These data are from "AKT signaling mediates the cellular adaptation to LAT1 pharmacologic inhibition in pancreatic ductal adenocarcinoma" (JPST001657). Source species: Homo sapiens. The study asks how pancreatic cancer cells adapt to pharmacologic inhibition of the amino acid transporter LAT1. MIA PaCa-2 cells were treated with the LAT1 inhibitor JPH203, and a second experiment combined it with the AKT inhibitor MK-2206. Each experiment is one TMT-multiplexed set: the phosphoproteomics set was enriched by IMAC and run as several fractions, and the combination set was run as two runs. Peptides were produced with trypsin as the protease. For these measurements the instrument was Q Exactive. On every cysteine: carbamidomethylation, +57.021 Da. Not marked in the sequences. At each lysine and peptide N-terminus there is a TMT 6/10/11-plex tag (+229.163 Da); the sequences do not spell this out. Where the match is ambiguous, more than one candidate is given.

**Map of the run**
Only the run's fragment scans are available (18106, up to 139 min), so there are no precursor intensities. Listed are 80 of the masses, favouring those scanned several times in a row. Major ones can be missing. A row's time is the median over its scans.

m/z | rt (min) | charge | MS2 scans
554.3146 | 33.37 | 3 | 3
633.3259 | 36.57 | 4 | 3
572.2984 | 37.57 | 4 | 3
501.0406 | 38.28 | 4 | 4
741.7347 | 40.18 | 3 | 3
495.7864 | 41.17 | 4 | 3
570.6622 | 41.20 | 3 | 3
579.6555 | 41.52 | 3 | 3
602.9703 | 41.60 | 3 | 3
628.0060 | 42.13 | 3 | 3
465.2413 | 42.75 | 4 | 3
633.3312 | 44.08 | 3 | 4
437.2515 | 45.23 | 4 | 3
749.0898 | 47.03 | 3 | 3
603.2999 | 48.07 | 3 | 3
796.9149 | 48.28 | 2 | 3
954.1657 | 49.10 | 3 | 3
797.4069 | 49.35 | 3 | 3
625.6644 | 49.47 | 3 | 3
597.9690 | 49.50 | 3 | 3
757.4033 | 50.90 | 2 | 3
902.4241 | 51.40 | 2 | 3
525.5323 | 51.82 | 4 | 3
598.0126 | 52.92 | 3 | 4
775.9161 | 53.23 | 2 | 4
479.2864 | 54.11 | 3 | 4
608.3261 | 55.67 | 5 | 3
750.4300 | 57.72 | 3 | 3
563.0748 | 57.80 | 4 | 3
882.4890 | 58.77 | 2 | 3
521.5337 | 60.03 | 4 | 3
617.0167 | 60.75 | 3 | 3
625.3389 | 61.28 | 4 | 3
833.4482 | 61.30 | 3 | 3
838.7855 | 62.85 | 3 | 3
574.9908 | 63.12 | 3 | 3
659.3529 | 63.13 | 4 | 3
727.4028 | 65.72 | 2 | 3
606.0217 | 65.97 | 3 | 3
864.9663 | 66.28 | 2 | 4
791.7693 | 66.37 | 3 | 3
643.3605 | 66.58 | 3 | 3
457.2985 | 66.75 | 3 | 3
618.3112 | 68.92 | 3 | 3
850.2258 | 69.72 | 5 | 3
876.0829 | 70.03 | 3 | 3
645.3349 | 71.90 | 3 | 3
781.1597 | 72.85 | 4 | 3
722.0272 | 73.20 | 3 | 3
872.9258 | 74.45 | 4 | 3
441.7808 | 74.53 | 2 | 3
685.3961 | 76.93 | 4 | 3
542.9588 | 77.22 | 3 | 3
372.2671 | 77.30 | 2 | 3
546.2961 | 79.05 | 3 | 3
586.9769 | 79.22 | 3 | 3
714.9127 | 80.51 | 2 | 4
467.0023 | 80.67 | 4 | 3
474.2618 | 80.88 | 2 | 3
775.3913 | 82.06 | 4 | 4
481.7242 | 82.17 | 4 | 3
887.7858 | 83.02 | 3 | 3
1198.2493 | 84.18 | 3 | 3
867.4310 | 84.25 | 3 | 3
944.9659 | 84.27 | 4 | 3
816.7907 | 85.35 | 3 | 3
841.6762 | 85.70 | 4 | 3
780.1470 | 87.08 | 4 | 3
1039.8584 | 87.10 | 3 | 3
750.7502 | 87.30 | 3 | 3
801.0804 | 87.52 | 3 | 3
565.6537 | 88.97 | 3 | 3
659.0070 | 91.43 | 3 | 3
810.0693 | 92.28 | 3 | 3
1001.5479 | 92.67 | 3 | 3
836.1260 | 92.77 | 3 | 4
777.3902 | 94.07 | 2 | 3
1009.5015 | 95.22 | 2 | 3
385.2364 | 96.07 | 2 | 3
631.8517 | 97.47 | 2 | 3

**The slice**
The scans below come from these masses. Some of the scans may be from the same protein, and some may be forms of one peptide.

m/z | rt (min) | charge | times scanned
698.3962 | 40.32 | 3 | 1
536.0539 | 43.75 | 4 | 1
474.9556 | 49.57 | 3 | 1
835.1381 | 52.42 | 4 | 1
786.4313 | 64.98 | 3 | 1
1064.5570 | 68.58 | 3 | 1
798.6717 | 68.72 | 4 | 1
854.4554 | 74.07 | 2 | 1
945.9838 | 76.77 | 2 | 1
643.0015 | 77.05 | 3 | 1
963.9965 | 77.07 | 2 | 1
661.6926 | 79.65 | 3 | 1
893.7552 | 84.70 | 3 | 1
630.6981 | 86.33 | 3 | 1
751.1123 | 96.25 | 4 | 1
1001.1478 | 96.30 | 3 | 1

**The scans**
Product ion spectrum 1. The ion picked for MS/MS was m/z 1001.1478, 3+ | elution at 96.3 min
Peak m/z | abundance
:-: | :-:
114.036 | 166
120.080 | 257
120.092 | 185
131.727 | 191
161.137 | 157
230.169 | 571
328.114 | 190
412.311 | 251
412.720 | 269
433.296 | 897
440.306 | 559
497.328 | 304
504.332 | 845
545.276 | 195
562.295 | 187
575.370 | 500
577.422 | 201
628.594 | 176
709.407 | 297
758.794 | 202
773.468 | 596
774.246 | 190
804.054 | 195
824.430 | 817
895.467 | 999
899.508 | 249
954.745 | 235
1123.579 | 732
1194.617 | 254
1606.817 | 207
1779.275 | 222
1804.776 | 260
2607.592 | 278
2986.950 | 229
Rank 1: PIGPDDAIDALSSDFTCGS[Phospho]PTAAGK (confidence 0.95)
Explained peaks:
ion	m/z
y2	433.296
y3	504.332
y4	575.370
y6	773.468
b2	440.306
b3	497.328
b5	709.407
b6	824.430
b7	895.467
b9	1123.579
b10	1194.617
y8-H3PO4	899.508
a2	412.311
internal PDD	328.114
imm(F)	120.080
cleaved tag	230.169

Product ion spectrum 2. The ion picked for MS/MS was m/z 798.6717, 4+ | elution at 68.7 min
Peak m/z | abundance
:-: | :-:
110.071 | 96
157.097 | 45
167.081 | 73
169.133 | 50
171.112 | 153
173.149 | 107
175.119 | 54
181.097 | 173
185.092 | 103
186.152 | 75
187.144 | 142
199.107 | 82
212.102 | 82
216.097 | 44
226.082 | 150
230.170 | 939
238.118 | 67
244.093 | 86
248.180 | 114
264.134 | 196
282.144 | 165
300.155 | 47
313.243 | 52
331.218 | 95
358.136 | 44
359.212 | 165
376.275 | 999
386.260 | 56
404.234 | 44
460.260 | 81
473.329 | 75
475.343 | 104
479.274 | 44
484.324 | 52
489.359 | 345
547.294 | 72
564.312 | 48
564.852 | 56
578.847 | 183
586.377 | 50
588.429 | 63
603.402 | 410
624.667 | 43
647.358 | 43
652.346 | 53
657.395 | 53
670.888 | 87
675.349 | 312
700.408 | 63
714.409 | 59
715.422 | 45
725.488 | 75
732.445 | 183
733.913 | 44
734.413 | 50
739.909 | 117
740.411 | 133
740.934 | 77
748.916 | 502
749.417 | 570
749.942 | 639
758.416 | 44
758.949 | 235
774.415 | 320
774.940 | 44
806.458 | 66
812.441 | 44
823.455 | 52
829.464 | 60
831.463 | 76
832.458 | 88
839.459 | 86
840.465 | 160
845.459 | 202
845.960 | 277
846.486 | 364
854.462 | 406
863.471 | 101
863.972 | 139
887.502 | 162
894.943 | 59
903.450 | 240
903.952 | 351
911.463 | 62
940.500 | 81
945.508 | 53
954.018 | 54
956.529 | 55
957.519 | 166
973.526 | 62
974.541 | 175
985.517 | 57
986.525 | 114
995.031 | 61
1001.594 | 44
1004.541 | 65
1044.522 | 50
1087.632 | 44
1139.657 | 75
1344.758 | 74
Rank 1: ETSQVILRPSSS[Phospho]PNPTTIQNENLK (confidence 0.90); else ETSQVILRPSS[Phospho]SPNPTTIQNENLK (confidence 0.05)
Explained peaks (first sequence):
ion	m/z
y1	376.275
y2	489.359
y3	603.402
y4	732.445
y5	846.486
y6	974.541
y7	1087.632
b1	359.212
b2	460.260
b3	547.294
b4	675.349
b5	774.415
b6	887.502
b8 2+	578.847
b10 2+	670.888
b11 2+	714.409
b14 2+	903.450
y3-NH3	586.377
y4-NH3	715.422
y5-NH3	829.464
y6-H2O	956.529
y6-NH3	957.519
b8-NH3	1139.657
b12-H3PO4 2+	748.916
b14-H3PO4 2+	854.462
b14-NH3 2+	894.943
b17-NH3 2+	1044.522
a1	331.218
a4	647.358
internal PS-CO	157.097
internal PS-H2O	167.081
internal PT-CO	171.112
internal PT-H2O	181.097
internal PS	185.092
internal PT	199.107
internal PN	212.102
internal SQ	216.097
internal NE-H2O	226.082
internal NE	244.093
internal PTT-H2O	282.144
internal PTT	300.155
internal NEN	358.136
cleaved tag	230.170
b12-H3PO4 2+ isotope	749.417
b14 2+ isotope	903.952

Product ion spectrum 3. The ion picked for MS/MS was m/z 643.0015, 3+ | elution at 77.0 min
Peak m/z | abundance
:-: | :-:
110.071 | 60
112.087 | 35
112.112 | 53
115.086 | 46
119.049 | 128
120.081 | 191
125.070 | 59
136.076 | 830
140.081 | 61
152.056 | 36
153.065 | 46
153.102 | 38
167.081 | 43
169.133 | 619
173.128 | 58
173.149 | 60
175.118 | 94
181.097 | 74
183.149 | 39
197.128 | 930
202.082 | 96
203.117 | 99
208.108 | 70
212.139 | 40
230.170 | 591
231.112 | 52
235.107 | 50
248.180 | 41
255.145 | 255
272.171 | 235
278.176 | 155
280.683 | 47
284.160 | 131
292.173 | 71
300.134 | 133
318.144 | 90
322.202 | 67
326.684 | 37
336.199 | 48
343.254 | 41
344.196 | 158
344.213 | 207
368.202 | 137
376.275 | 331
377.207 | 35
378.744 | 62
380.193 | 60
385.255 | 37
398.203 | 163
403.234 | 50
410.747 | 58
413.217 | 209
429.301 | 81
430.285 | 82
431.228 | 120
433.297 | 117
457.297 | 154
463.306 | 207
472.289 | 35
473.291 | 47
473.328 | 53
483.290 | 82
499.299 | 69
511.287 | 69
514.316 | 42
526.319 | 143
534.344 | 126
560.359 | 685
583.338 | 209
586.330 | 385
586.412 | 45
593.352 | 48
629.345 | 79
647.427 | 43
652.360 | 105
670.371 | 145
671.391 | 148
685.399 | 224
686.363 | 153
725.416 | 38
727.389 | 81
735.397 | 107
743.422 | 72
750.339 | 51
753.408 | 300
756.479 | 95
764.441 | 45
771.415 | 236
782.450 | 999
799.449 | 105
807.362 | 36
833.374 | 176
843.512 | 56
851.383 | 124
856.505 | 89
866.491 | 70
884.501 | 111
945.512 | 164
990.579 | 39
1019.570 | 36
Rank 1: NLS[Phospho]GSTLYPVSNIPR (confidence 0.99)
Explained peaks:
ion	m/z
y1	175.118
y2	272.171
y3	385.255
y4	499.299
y5	586.330
y6	685.399
y7	782.450
y8	945.512
b1	344.213
b2	457.297
y2-NH3	255.145
y7-H2O	764.441
b3-H3PO4	526.319
b4-H3PO4	583.338
b5-H3PO4	670.371
b5-H2O	750.339
b6-H3PO4	771.415
b6-H2O	851.383
b7-H3PO4	884.501
a2	429.301
internal PVS	284.160
internal PVSN	398.203
internal PVSNI	511.287
imm(R-NH3)	112.087
imm(Y)	136.076
cleaved tag	230.170

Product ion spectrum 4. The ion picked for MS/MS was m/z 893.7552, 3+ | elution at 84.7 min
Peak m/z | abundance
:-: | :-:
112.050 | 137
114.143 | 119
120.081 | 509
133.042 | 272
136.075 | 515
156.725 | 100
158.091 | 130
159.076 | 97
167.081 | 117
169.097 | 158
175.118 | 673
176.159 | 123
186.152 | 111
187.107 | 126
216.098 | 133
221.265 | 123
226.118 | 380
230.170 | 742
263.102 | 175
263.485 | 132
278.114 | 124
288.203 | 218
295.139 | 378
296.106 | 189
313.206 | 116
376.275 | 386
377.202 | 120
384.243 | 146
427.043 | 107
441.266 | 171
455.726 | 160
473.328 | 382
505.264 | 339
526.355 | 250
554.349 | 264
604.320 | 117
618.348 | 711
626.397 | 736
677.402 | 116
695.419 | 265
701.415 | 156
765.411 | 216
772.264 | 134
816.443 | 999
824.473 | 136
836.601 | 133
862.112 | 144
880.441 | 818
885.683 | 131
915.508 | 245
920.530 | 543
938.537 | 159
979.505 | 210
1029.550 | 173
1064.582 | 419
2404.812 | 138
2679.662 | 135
Rank 1: M[Oxidation]AGIFDVNTCYGSPQS[Phospho]PQLIR (confidence 0.80); else M[Oxidation]AGIFDVNTCYGS[Phospho]PQSPQLIR (confidence 0.20)
Explained peaks (first sequence):
ion	m/z
y1	175.118
y2	288.203
y5	626.397
b1	377.202
b3	505.264
b4	618.348
b5	765.411
b6	880.441
b7	979.505
y1-NH3	158.091
y6-H3PO4	695.419
y8-H3PO4	920.530
y10-H3PO4	1064.582
b2-CH4SO	384.243
b3-CH4SO	441.266
b4-CH4SO	554.349
b5-CH4SO	701.415
b6-CH4SO	816.443
b7-CH4SO	915.508
b8-CH4SO	1029.550
internal NT	216.098
internal PQ	226.118
internal FD	263.102
imm(F)	120.081
imm(C(cam))	133.042
imm(Y)	136.075
cleaved tag	230.170

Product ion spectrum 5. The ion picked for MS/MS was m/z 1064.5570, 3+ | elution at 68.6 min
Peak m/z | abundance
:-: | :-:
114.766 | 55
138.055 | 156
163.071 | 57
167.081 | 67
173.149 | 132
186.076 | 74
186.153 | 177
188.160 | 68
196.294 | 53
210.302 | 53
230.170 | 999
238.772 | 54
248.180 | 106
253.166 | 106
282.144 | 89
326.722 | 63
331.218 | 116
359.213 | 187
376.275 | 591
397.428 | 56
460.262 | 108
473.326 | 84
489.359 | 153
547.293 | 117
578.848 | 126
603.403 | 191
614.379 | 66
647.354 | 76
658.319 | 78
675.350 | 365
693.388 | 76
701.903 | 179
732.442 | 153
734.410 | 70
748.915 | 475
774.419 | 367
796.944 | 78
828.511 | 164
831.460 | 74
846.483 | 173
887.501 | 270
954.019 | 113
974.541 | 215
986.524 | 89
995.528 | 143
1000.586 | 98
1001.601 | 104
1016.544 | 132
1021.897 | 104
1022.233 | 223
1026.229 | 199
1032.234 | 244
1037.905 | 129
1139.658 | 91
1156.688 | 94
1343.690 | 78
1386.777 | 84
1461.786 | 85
The same neutral mass as scan 2, at another charge and at about the same time. Shared peaks include scan 2's b6, b8 2+, y1, y2, y3, y4, y5 and y6.
Rank 1: ETSQVILRPSSS[Phospho]PNPTTIQNENLK (confidence 0.80); else ETSQVILRPSS[Phospho]SPNPTTIQNENLK (confidence 0.10); else ETSQVILRPS[Phospho]SSPNPTTIQNENLK (confidence 0.05)
Explained peaks (first sequence):
ion	m/z
y1	376.275
y2	489.359
y3	603.403
y4	732.442
y5	846.483
y6	974.541
y10	1386.777
b1	359.213
b2	460.262
b3	547.293
b4	675.350
b5	774.419
b6	887.501
b7	1000.586
b8	1156.688
b8 2+	578.848
b4-NH3	658.319
b8-NH3	1139.658
b12-H3PO4 2+	748.915
a1	331.218
a4	647.354
cleaved tag	230.170

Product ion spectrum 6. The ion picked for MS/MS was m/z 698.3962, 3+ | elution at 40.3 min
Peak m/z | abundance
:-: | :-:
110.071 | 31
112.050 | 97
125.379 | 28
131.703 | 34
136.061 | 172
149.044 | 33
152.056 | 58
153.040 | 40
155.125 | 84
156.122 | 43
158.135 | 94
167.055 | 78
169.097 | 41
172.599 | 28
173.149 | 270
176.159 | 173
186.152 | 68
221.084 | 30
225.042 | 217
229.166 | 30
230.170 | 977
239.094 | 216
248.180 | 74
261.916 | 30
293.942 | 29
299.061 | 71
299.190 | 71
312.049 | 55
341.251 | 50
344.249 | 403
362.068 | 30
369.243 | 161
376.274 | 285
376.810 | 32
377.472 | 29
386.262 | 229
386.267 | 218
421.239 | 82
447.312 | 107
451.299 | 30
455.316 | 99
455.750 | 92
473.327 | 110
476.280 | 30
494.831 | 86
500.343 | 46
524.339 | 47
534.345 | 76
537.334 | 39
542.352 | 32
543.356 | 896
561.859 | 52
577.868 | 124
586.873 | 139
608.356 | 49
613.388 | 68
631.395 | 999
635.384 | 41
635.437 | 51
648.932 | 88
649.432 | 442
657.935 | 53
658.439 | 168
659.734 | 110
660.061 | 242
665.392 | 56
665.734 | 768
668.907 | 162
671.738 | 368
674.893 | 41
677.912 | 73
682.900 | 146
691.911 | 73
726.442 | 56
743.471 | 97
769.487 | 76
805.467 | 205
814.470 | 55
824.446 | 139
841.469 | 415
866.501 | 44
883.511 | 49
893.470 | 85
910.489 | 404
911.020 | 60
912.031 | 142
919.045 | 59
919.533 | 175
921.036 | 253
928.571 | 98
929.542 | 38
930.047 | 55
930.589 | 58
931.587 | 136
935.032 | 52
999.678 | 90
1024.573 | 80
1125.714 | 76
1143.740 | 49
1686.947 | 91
Rank 1: RPATADS[Phospho]PKPSAK (confidence 0.99)
Explained peaks:
ion	m/z
y1	376.274
y2	447.312
y3	534.345
y4	631.395
y5 2+	494.831
y6 2+	543.356
b1	386.267
b5	726.442
b6	841.469
b6 2+	421.239
y4-H2O	613.388
y7-H3PO4 2+	577.868
y8-H3PO4 2+	635.384
y12-H3PO4 2+	805.467
b3-NH3	537.334
b6-NH3	824.446
b7-H3PO4	910.489
b7-H3PO4 2+	455.750
b9-H3PO4 2+	682.900
prec-H3PO4 3+	665.734
internal KPS-H2O	524.339
internal KPS	542.352
cleaved tag	230.170

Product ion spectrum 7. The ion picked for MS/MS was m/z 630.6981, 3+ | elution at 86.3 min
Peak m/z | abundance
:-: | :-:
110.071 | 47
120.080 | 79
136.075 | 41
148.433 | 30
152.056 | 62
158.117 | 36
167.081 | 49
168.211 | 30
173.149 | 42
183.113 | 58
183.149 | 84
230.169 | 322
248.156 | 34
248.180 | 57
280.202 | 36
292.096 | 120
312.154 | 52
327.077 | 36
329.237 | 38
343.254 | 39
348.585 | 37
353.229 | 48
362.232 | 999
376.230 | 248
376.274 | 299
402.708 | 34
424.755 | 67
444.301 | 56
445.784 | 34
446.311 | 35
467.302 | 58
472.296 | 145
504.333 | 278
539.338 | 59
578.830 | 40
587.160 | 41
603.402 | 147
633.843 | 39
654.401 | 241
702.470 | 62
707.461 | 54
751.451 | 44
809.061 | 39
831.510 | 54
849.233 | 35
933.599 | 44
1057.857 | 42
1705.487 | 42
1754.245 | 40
Rank 1: IELS[Phospho]PPIEVVQK (confidence 0.99)
Explained peaks:
ion	m/z
y1	376.274
y2	504.333
y3	603.402
y4	702.470
y5	831.510
b1	343.254
b2	472.296
b4-H3PO4	654.401
b5-H3PO4	751.451
a2	444.301
cleaved tag	230.169

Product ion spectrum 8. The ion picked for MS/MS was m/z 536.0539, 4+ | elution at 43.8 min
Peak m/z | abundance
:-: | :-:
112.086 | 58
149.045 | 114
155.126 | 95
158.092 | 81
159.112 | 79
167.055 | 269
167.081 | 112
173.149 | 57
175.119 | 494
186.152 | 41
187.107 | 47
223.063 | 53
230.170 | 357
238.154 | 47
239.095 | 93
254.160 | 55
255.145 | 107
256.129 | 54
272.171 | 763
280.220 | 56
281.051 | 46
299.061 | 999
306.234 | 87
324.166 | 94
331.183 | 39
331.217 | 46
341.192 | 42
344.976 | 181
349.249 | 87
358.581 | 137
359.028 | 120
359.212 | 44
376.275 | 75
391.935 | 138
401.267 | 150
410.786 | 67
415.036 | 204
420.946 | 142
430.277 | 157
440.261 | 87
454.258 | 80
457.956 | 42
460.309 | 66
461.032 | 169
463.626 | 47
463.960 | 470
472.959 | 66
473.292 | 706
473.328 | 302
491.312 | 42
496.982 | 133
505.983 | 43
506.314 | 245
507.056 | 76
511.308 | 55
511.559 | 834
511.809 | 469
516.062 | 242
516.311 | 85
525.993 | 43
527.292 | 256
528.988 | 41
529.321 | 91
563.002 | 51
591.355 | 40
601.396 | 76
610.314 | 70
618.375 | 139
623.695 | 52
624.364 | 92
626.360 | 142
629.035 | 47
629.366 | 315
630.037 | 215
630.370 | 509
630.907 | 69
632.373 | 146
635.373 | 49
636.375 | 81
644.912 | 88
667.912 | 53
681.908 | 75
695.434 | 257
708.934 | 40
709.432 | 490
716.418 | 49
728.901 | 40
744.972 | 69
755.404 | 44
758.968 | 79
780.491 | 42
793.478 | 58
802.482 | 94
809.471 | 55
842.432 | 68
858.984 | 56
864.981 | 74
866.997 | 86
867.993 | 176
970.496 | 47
Rank 1: KKEQSEVSVS[Phospho]PR (confidence 0.98)
Explained peaks:
ion	m/z
y1	175.119
y2	272.171
b3 3+	358.581
b4 2+	601.396
b4 3+	401.267
b5 2+	644.912
b5 3+	430.277
b6 2+	709.432
b6 3+	473.292
b7 2+	758.968
b7 3+	506.314
b8 2+	802.482
y1-NH3	158.092
y2-H2O	254.160
y2-NH3	255.145
y3-H3PO4	341.192
y4-H3PO4	440.261
y5-H3PO4	527.292
y6-H3PO4	626.360
y7-H3PO4	755.404
y8-H3PO4	842.432
y9-H3PO4	970.496
y11-H3PO4 2+	728.901
b8-H2O 2+	793.478
prec-H3PO4 4+	511.559
imm(R-NH3)	112.086
cleaved tag	230.170
prec-H3PO4 4+ isotope	511.809

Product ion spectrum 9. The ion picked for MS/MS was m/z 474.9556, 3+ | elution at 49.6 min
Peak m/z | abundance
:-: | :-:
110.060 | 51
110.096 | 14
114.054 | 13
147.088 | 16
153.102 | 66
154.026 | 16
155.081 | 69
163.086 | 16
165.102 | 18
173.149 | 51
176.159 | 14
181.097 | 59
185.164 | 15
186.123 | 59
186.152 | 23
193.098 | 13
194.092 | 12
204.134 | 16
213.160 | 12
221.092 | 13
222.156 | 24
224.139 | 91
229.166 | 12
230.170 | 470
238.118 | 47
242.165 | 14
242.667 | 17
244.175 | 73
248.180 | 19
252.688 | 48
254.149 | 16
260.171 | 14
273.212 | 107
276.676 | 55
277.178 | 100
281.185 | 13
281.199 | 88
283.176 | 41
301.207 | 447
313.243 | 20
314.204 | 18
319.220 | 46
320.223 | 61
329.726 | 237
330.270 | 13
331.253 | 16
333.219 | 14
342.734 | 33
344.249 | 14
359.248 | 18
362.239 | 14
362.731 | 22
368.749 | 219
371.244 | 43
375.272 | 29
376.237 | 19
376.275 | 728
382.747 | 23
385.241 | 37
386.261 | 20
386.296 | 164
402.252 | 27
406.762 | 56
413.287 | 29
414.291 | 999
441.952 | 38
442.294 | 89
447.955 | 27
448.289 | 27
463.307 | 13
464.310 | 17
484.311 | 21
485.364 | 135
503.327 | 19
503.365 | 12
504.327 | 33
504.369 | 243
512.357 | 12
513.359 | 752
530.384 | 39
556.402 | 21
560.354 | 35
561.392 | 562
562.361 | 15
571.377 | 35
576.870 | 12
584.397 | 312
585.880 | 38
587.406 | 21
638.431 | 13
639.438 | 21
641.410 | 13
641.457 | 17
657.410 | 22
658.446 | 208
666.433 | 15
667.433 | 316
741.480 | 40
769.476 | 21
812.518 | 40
Rank 1: unidentified

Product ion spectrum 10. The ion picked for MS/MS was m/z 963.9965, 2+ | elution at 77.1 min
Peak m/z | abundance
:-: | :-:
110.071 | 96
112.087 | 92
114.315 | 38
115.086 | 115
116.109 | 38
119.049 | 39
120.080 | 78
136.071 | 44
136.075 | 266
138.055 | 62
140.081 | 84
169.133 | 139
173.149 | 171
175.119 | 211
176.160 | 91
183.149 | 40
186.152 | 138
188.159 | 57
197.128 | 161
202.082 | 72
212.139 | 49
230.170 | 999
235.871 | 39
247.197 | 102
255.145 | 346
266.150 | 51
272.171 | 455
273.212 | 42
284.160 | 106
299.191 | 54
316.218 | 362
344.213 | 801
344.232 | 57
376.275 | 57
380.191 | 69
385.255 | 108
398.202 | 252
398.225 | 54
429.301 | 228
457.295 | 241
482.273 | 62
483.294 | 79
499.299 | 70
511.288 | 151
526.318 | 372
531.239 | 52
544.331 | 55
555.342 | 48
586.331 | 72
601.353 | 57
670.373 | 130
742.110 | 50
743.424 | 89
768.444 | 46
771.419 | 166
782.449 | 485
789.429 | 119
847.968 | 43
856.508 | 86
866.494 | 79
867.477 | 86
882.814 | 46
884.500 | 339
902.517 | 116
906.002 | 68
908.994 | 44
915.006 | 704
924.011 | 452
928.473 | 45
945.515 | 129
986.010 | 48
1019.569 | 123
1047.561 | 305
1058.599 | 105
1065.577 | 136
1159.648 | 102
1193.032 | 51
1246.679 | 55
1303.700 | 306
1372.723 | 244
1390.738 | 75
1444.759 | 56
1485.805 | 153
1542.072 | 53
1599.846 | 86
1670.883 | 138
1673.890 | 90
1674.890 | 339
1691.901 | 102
Same neutral mass as scan 3, in a different charge state and at about the same time. Shared peaks include scan 3's b2, y1, y2, y3, y4, y5, y7 and y8.
Rank 1: NLS[Phospho]GSTLYPVSNIPR (confidence 0.90); else NLSGS[Phospho]TLYPVSNIPR (confidence 0.05)
Explained peaks (first sequence):
ion	m/z
y1	175.119
y2	272.171
y3	385.255
y4	499.299
y5	586.331
y7	782.449
y8	945.515
y9	1058.599
y10	1159.648
y11	1246.679
y12	1303.700
b1	344.213
b2	457.295
y2-NH3	255.145
y4-NH3	482.273
y13-H3PO4	1372.723
y14-H3PO4	1485.805
b3-H3PO4	526.318
b5-H3PO4	670.373
b6-H3PO4	771.419
b7-H3PO4	884.500
b8-H3PO4	1047.561
b12-H3PO4	1444.759
a1	316.218
a2	429.301
prec-H3PO4 2+	915.006
internal PV-CO	169.133
internal PV	197.128
internal SN	202.082
internal PVS-H2O	266.150
internal PVS	284.160
internal PVSN	398.202
internal PVSNI	511.288
imm(R-NH3)	112.087
imm(Y)	136.075
cleaved tag	230.170

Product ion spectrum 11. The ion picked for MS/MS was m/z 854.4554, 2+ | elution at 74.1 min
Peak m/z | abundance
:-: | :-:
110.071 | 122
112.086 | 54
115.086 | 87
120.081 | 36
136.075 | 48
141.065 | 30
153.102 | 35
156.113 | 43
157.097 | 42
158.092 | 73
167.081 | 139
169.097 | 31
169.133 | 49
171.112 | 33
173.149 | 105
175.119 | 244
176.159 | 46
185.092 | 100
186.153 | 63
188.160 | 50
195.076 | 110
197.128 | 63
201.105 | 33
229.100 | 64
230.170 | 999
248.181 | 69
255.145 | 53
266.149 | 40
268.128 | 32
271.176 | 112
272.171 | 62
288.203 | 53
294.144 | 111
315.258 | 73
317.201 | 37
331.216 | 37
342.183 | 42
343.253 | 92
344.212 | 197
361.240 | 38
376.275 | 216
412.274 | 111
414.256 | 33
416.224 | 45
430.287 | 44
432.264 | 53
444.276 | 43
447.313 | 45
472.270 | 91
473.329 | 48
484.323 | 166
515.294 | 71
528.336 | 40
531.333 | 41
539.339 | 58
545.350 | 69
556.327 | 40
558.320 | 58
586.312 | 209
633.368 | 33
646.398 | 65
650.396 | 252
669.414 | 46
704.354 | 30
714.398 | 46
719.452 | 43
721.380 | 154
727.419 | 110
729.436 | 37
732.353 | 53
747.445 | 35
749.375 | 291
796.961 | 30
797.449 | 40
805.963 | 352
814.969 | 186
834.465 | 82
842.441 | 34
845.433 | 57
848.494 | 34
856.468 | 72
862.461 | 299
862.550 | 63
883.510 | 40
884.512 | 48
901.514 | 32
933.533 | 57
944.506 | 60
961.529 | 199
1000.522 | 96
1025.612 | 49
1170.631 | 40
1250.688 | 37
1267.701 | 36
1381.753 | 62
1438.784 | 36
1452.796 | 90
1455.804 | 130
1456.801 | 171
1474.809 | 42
Rank 1: ISGS[Phospho]LVDTSYK (confidence 0.75); else IS[Phospho]GSLVDTSYK (confidence 0.10)
Explained peaks (first sequence):
ion	m/z
y1	376.275
y2	539.339
y4	727.419
y5	842.441
b1	343.253
b2	430.287
b2-H2O	412.274
b4-H3PO4	556.327
b5-H3PO4	669.414
b5-H2O	749.375
b7-H3PO4	883.510
a1	315.258
imm(Y)	136.075
cleaved tag	230.170

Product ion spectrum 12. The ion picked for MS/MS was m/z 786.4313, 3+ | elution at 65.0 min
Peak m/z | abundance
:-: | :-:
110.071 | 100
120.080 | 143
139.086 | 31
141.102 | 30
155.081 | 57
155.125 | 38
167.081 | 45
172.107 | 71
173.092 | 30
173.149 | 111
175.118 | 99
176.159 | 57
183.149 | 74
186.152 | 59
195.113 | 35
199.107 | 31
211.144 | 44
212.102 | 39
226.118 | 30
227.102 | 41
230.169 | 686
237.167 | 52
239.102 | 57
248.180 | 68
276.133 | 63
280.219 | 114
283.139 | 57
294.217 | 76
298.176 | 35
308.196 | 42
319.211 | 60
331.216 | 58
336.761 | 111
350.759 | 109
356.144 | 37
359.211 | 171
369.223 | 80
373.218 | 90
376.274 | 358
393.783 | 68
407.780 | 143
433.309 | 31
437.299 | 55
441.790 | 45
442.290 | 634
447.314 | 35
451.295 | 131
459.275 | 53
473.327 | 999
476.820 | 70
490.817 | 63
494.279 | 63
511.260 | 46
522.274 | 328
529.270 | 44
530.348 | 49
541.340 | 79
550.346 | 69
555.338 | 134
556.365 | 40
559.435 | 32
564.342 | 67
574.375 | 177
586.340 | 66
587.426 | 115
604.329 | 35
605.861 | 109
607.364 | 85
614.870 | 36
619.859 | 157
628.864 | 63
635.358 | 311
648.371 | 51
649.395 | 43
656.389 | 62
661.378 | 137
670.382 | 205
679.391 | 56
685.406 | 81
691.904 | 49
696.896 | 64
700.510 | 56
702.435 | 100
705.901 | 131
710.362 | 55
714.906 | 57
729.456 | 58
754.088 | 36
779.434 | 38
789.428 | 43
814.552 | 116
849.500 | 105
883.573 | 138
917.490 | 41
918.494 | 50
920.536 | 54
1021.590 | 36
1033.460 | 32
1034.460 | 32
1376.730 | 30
Rank 1: KLNS[Phospho]PEETAFQTPK (confidence 0.99)
Explained peaks:
ion	m/z
y1	376.274
y2	473.327
y2 2+	237.167
y3	574.375
y4	702.435
y5	849.500
y6	920.536
y7	1021.590
y10	1376.730
b1	587.426
b1 2+	294.217
b2	700.510
b2 2+	350.759
b3	814.552
b3 2+	407.780
b6 2+	604.329
y3-H2O	556.365
y4-NH3	685.406
b4-H3PO4	883.573
b4-H3PO4 2+	442.290
b5-H3PO4 2+	490.817
b6-H3PO4 2+	555.338
b7-H3PO4 2+	619.859
b8-H3PO4 2+	670.382
b8-H2O 2+	710.362
b9-H3PO4 2+	705.901
b10-H3PO4 2+	779.434
a1	559.435
internal TA-H2O	155.081
internal TA	173.092
internal TP	199.107
internal PE	227.102
internal FQ	276.133
internal PEE	356.144
imm(F)	120.080
cleaved tag	230.169

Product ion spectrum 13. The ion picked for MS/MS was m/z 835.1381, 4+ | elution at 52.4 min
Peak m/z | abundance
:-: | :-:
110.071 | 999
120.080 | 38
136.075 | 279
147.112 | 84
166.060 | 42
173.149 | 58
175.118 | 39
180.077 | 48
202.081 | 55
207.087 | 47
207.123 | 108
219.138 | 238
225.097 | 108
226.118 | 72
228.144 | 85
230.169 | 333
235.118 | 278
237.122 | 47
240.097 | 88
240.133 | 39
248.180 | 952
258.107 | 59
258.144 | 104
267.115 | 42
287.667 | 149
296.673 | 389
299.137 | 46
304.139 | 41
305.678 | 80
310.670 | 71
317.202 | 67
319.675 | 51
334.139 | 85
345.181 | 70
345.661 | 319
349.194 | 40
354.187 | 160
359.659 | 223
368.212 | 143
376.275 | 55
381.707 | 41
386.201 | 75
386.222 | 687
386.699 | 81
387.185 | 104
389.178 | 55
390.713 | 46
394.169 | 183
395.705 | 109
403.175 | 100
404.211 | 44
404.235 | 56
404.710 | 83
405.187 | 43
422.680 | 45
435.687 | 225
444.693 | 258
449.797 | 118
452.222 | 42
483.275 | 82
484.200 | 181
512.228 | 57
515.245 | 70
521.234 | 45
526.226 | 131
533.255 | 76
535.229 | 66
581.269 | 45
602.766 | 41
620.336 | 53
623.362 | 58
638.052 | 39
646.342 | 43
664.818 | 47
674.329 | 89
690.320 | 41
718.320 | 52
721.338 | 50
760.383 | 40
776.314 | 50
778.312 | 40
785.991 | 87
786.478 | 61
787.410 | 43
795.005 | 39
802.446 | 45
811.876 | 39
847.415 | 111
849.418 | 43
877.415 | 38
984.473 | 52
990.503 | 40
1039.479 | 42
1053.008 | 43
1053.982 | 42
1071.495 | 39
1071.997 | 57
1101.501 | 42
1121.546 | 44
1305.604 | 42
Rank 1: SS[Phospho]PHSTYYMGQSSSGGSIHSNLEQEK isolated at M+1 (confidence 0.85); else anything else (confidence 0.15)
Explained peaks:
ion	m/z
y1	376.275
y18 2+	1053.008
b1	317.202
b2	484.200
b4 2+	359.659
b5 2+	403.175
b7 2+	535.229
b2-H3PO4	386.222
b3-H3PO4	483.275
b4-H3PO4	620.336
b4-H3PO4 2+	310.670
b5-H3PO4 2+	354.187
b5-H2O 2+	394.169
b6-H3PO4 2+	404.710
b6-H2O 2+	444.693
b7-H2O 2+	526.226
internal SGG	202.081
internal GSI-H2O	240.133
internal GSI	258.144
internal IHSN	452.222
imm(H)	110.071
imm(Y)	136.075
cleaved tag	230.169

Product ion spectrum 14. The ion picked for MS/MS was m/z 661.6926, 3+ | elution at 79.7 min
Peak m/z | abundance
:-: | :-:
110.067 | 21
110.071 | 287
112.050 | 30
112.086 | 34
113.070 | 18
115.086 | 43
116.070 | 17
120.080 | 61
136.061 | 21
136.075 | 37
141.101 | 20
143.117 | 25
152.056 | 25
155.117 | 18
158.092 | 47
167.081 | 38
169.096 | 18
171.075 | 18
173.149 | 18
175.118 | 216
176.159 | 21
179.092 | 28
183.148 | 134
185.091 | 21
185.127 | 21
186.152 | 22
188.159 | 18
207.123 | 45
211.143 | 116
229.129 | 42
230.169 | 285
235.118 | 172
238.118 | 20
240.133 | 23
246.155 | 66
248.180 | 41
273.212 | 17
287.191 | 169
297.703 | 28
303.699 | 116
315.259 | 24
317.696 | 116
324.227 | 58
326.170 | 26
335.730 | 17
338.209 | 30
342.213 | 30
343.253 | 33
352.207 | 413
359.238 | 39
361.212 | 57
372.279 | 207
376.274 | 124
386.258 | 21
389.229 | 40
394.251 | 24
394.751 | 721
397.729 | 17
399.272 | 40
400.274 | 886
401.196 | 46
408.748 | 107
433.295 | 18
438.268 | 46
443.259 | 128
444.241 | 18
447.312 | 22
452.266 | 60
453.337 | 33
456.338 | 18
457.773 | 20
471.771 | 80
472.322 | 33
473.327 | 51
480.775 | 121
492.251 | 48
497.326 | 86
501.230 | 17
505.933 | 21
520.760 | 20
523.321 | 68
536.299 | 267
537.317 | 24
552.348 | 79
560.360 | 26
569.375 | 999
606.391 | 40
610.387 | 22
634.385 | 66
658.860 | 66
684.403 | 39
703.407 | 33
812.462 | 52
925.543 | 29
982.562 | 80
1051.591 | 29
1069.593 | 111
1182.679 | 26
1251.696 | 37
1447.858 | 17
Rank 1: GIPHS[Phospho]LSGLQDPIIAR (confidence 0.99)
Explained peaks:
ion	m/z
y1	175.118
y2	246.155
y3	359.238
y4	472.322
y5	569.375
y6	684.403
y7	812.462
y8	925.543
y9	982.562
y10	1069.593
y11	1182.679
b1	287.191
b2	400.274
b3	497.326
b4	634.385
b4 2+	317.696
b5 2+	401.196
y1-NH3	158.092
y2-NH3	229.129
y3-NH3	342.213
y5-NH3	552.348
y7-H2O 2+	397.729
y10-H2O	1051.591
y12-H3PO4	1251.696
b5-H3PO4	703.407
b5-H3PO4 2+	352.207
b6-H3PO4 2+	408.748
b7-H3PO4 2+	452.266
b7-H2O 2+	492.251
b8-H3PO4 2+	480.775
b8-H2O 2+	520.760
b9-H3PO4 2+	537.317
b11-H3PO4 2+	658.860
a2	372.279
a4	606.391
internal IP-CO	183.148
internal IA	185.127
internal PH-CO	207.123
internal IP	211.143
internal PH	235.118
internal PII	324.227
internal DPI	326.170
imm(H)	110.071
imm(R-NH3)	112.086
cleaved tag	230.169

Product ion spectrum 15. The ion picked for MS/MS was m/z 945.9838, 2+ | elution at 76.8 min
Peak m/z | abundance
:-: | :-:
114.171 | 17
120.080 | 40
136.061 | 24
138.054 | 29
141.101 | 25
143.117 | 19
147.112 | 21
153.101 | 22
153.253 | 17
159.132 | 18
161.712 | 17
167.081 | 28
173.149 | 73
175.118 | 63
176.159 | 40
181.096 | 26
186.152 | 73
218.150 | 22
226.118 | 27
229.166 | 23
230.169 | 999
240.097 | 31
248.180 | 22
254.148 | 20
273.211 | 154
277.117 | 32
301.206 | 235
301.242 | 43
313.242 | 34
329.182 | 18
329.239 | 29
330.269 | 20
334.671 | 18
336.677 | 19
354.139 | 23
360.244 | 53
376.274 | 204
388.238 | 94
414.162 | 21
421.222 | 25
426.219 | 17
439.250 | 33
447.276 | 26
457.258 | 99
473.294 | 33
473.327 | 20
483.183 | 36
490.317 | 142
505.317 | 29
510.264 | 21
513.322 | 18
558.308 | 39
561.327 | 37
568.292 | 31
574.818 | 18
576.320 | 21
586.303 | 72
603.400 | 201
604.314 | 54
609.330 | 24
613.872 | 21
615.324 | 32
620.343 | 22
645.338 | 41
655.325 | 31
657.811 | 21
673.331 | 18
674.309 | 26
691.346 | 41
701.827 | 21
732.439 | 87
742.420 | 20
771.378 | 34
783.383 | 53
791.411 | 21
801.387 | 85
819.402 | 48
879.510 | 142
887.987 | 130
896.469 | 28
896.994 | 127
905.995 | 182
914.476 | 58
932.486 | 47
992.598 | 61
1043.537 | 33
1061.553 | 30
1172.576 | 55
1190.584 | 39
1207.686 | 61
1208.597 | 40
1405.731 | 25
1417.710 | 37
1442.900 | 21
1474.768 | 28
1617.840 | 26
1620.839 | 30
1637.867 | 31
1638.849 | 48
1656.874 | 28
Rank 1: ASS[Phospho]ESQIFELNK (confidence 0.60); else ASSES[Phospho]QIFELNK (confidence 0.35)
Explained peaks (first sequence):
ion	m/z
y1	376.274
y2	490.317
y3	603.400
y4	732.439
y5	879.510
y6	992.598
y8	1207.686
b1	301.206
b2	388.238
y2-NH3	473.294
b3-H3PO4	457.258
b4-H3PO4	586.303
b5-H3PO4	673.331
b6-H3PO4	801.387
b7-H3PO4	914.476
b9-H3PO4	1190.584
b11-H3PO4	1417.710
a1	273.211
a2	360.244
prec-H3PO4 2+	896.994
internal SQI	329.182
imm(F)	120.080
cleaved tag	230.169

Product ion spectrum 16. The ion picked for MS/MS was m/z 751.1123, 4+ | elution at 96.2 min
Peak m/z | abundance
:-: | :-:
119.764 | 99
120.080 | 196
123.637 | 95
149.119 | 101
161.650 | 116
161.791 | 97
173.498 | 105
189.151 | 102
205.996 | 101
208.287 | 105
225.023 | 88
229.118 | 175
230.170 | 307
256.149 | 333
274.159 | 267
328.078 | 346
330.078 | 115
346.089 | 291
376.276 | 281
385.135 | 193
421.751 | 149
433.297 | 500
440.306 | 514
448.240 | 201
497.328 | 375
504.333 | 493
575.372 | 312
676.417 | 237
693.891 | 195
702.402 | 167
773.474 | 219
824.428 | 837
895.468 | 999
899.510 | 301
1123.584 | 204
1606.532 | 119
The same neutral mass as scan 1, in a different charge state and at about the same time. The peaks in common include that scan's b3, b6, b7, b9, y2, y3, y4 and y6.
Rank 1: PIGPDDAIDALSSDFTCGS[Phospho]PTAAGK (confidence 0.98)
Explained peaks:
ion	m/z
y1	376.276
y2	433.297
y3	504.333
y4	575.372
y5	676.417
y6	773.474
b2	440.306
b3	497.328
b6	824.428
b7	895.468
b9	1123.584
y7-H3PO4 2+	421.751
y8-H3PO4	899.510
internal ID	229.118
internal GPDD	385.135
imm(F)	120.080
cleaved tag	230.170

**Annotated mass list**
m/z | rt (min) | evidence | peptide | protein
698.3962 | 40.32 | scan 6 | RPATADS[Phospho]PKPSAK | MLLT1
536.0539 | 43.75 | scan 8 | KKEQSEVSVS[Phospho]PR | RSRC2
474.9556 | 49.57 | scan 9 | unassigned | -
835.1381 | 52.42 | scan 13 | SS[Phospho]PHSTYYMGQSSSGGSIHSNLEQEK isolated at M+1 | KIDINS220
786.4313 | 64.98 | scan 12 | KLNS[Phospho]PEETAFQTPK | NDC1
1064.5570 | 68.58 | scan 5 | ETSQVILRPSSS[Phospho]PNPTTIQNENLK (site uncertain) | KIDINS220
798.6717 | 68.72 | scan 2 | ETSQVILRPSSS[Phospho]PNPTTIQNENLK (site uncertain) | KIDINS220
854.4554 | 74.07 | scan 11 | ISGS[Phospho]LVDTSYK (site uncertain) | NDC1
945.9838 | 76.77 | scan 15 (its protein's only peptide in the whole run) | ASS[Phospho]ESQIFELNK (site uncertain) | MLPH (rests on one peptide)
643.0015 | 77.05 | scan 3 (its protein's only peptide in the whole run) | NLS[Phospho]GSTLYPVSNIPR | RFX7 (rests on one peptide)
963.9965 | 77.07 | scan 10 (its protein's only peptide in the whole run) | NLS[Phospho]GSTLYPVSNIPR (site uncertain) | RFX7 (rests on one peptide)
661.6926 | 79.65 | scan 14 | GIPHS[Phospho]LSGLQDPIIAR | KIDINS220
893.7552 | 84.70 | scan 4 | M[Oxidation]AGIFDVNTCYGSPQS[Phospho]PQLIR (site uncertain) | NDC1
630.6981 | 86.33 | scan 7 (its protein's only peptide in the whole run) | IELS[Phospho]PPIEVVQK | REST (rests on one peptide)
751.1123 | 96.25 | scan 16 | PIGPDDAIDALSSDFTCGS[Phospho]PTAAGK | CAST (or a close relative)
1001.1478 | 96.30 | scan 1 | PIGPDDAIDALSSDFTCGS[Phospho]PTAAGK | CAST (or a close relative)

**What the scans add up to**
- Scans 2, 5, 13 and 14: 3 peptides of Kinase D-interacting substrate of 220 kDa (KIDINS220, Q9ULH0). These scans cover residues 1410-1435, 1627-1642 and 1707-1730 of its 1771 residues.
- Scans 4, 11 and 12: 3 peptides of Nucleoporin NDC1 (NDC1, Q9BTX1). These scans cover residues 403-416, 459-479 and 618-628 of its 674 residues.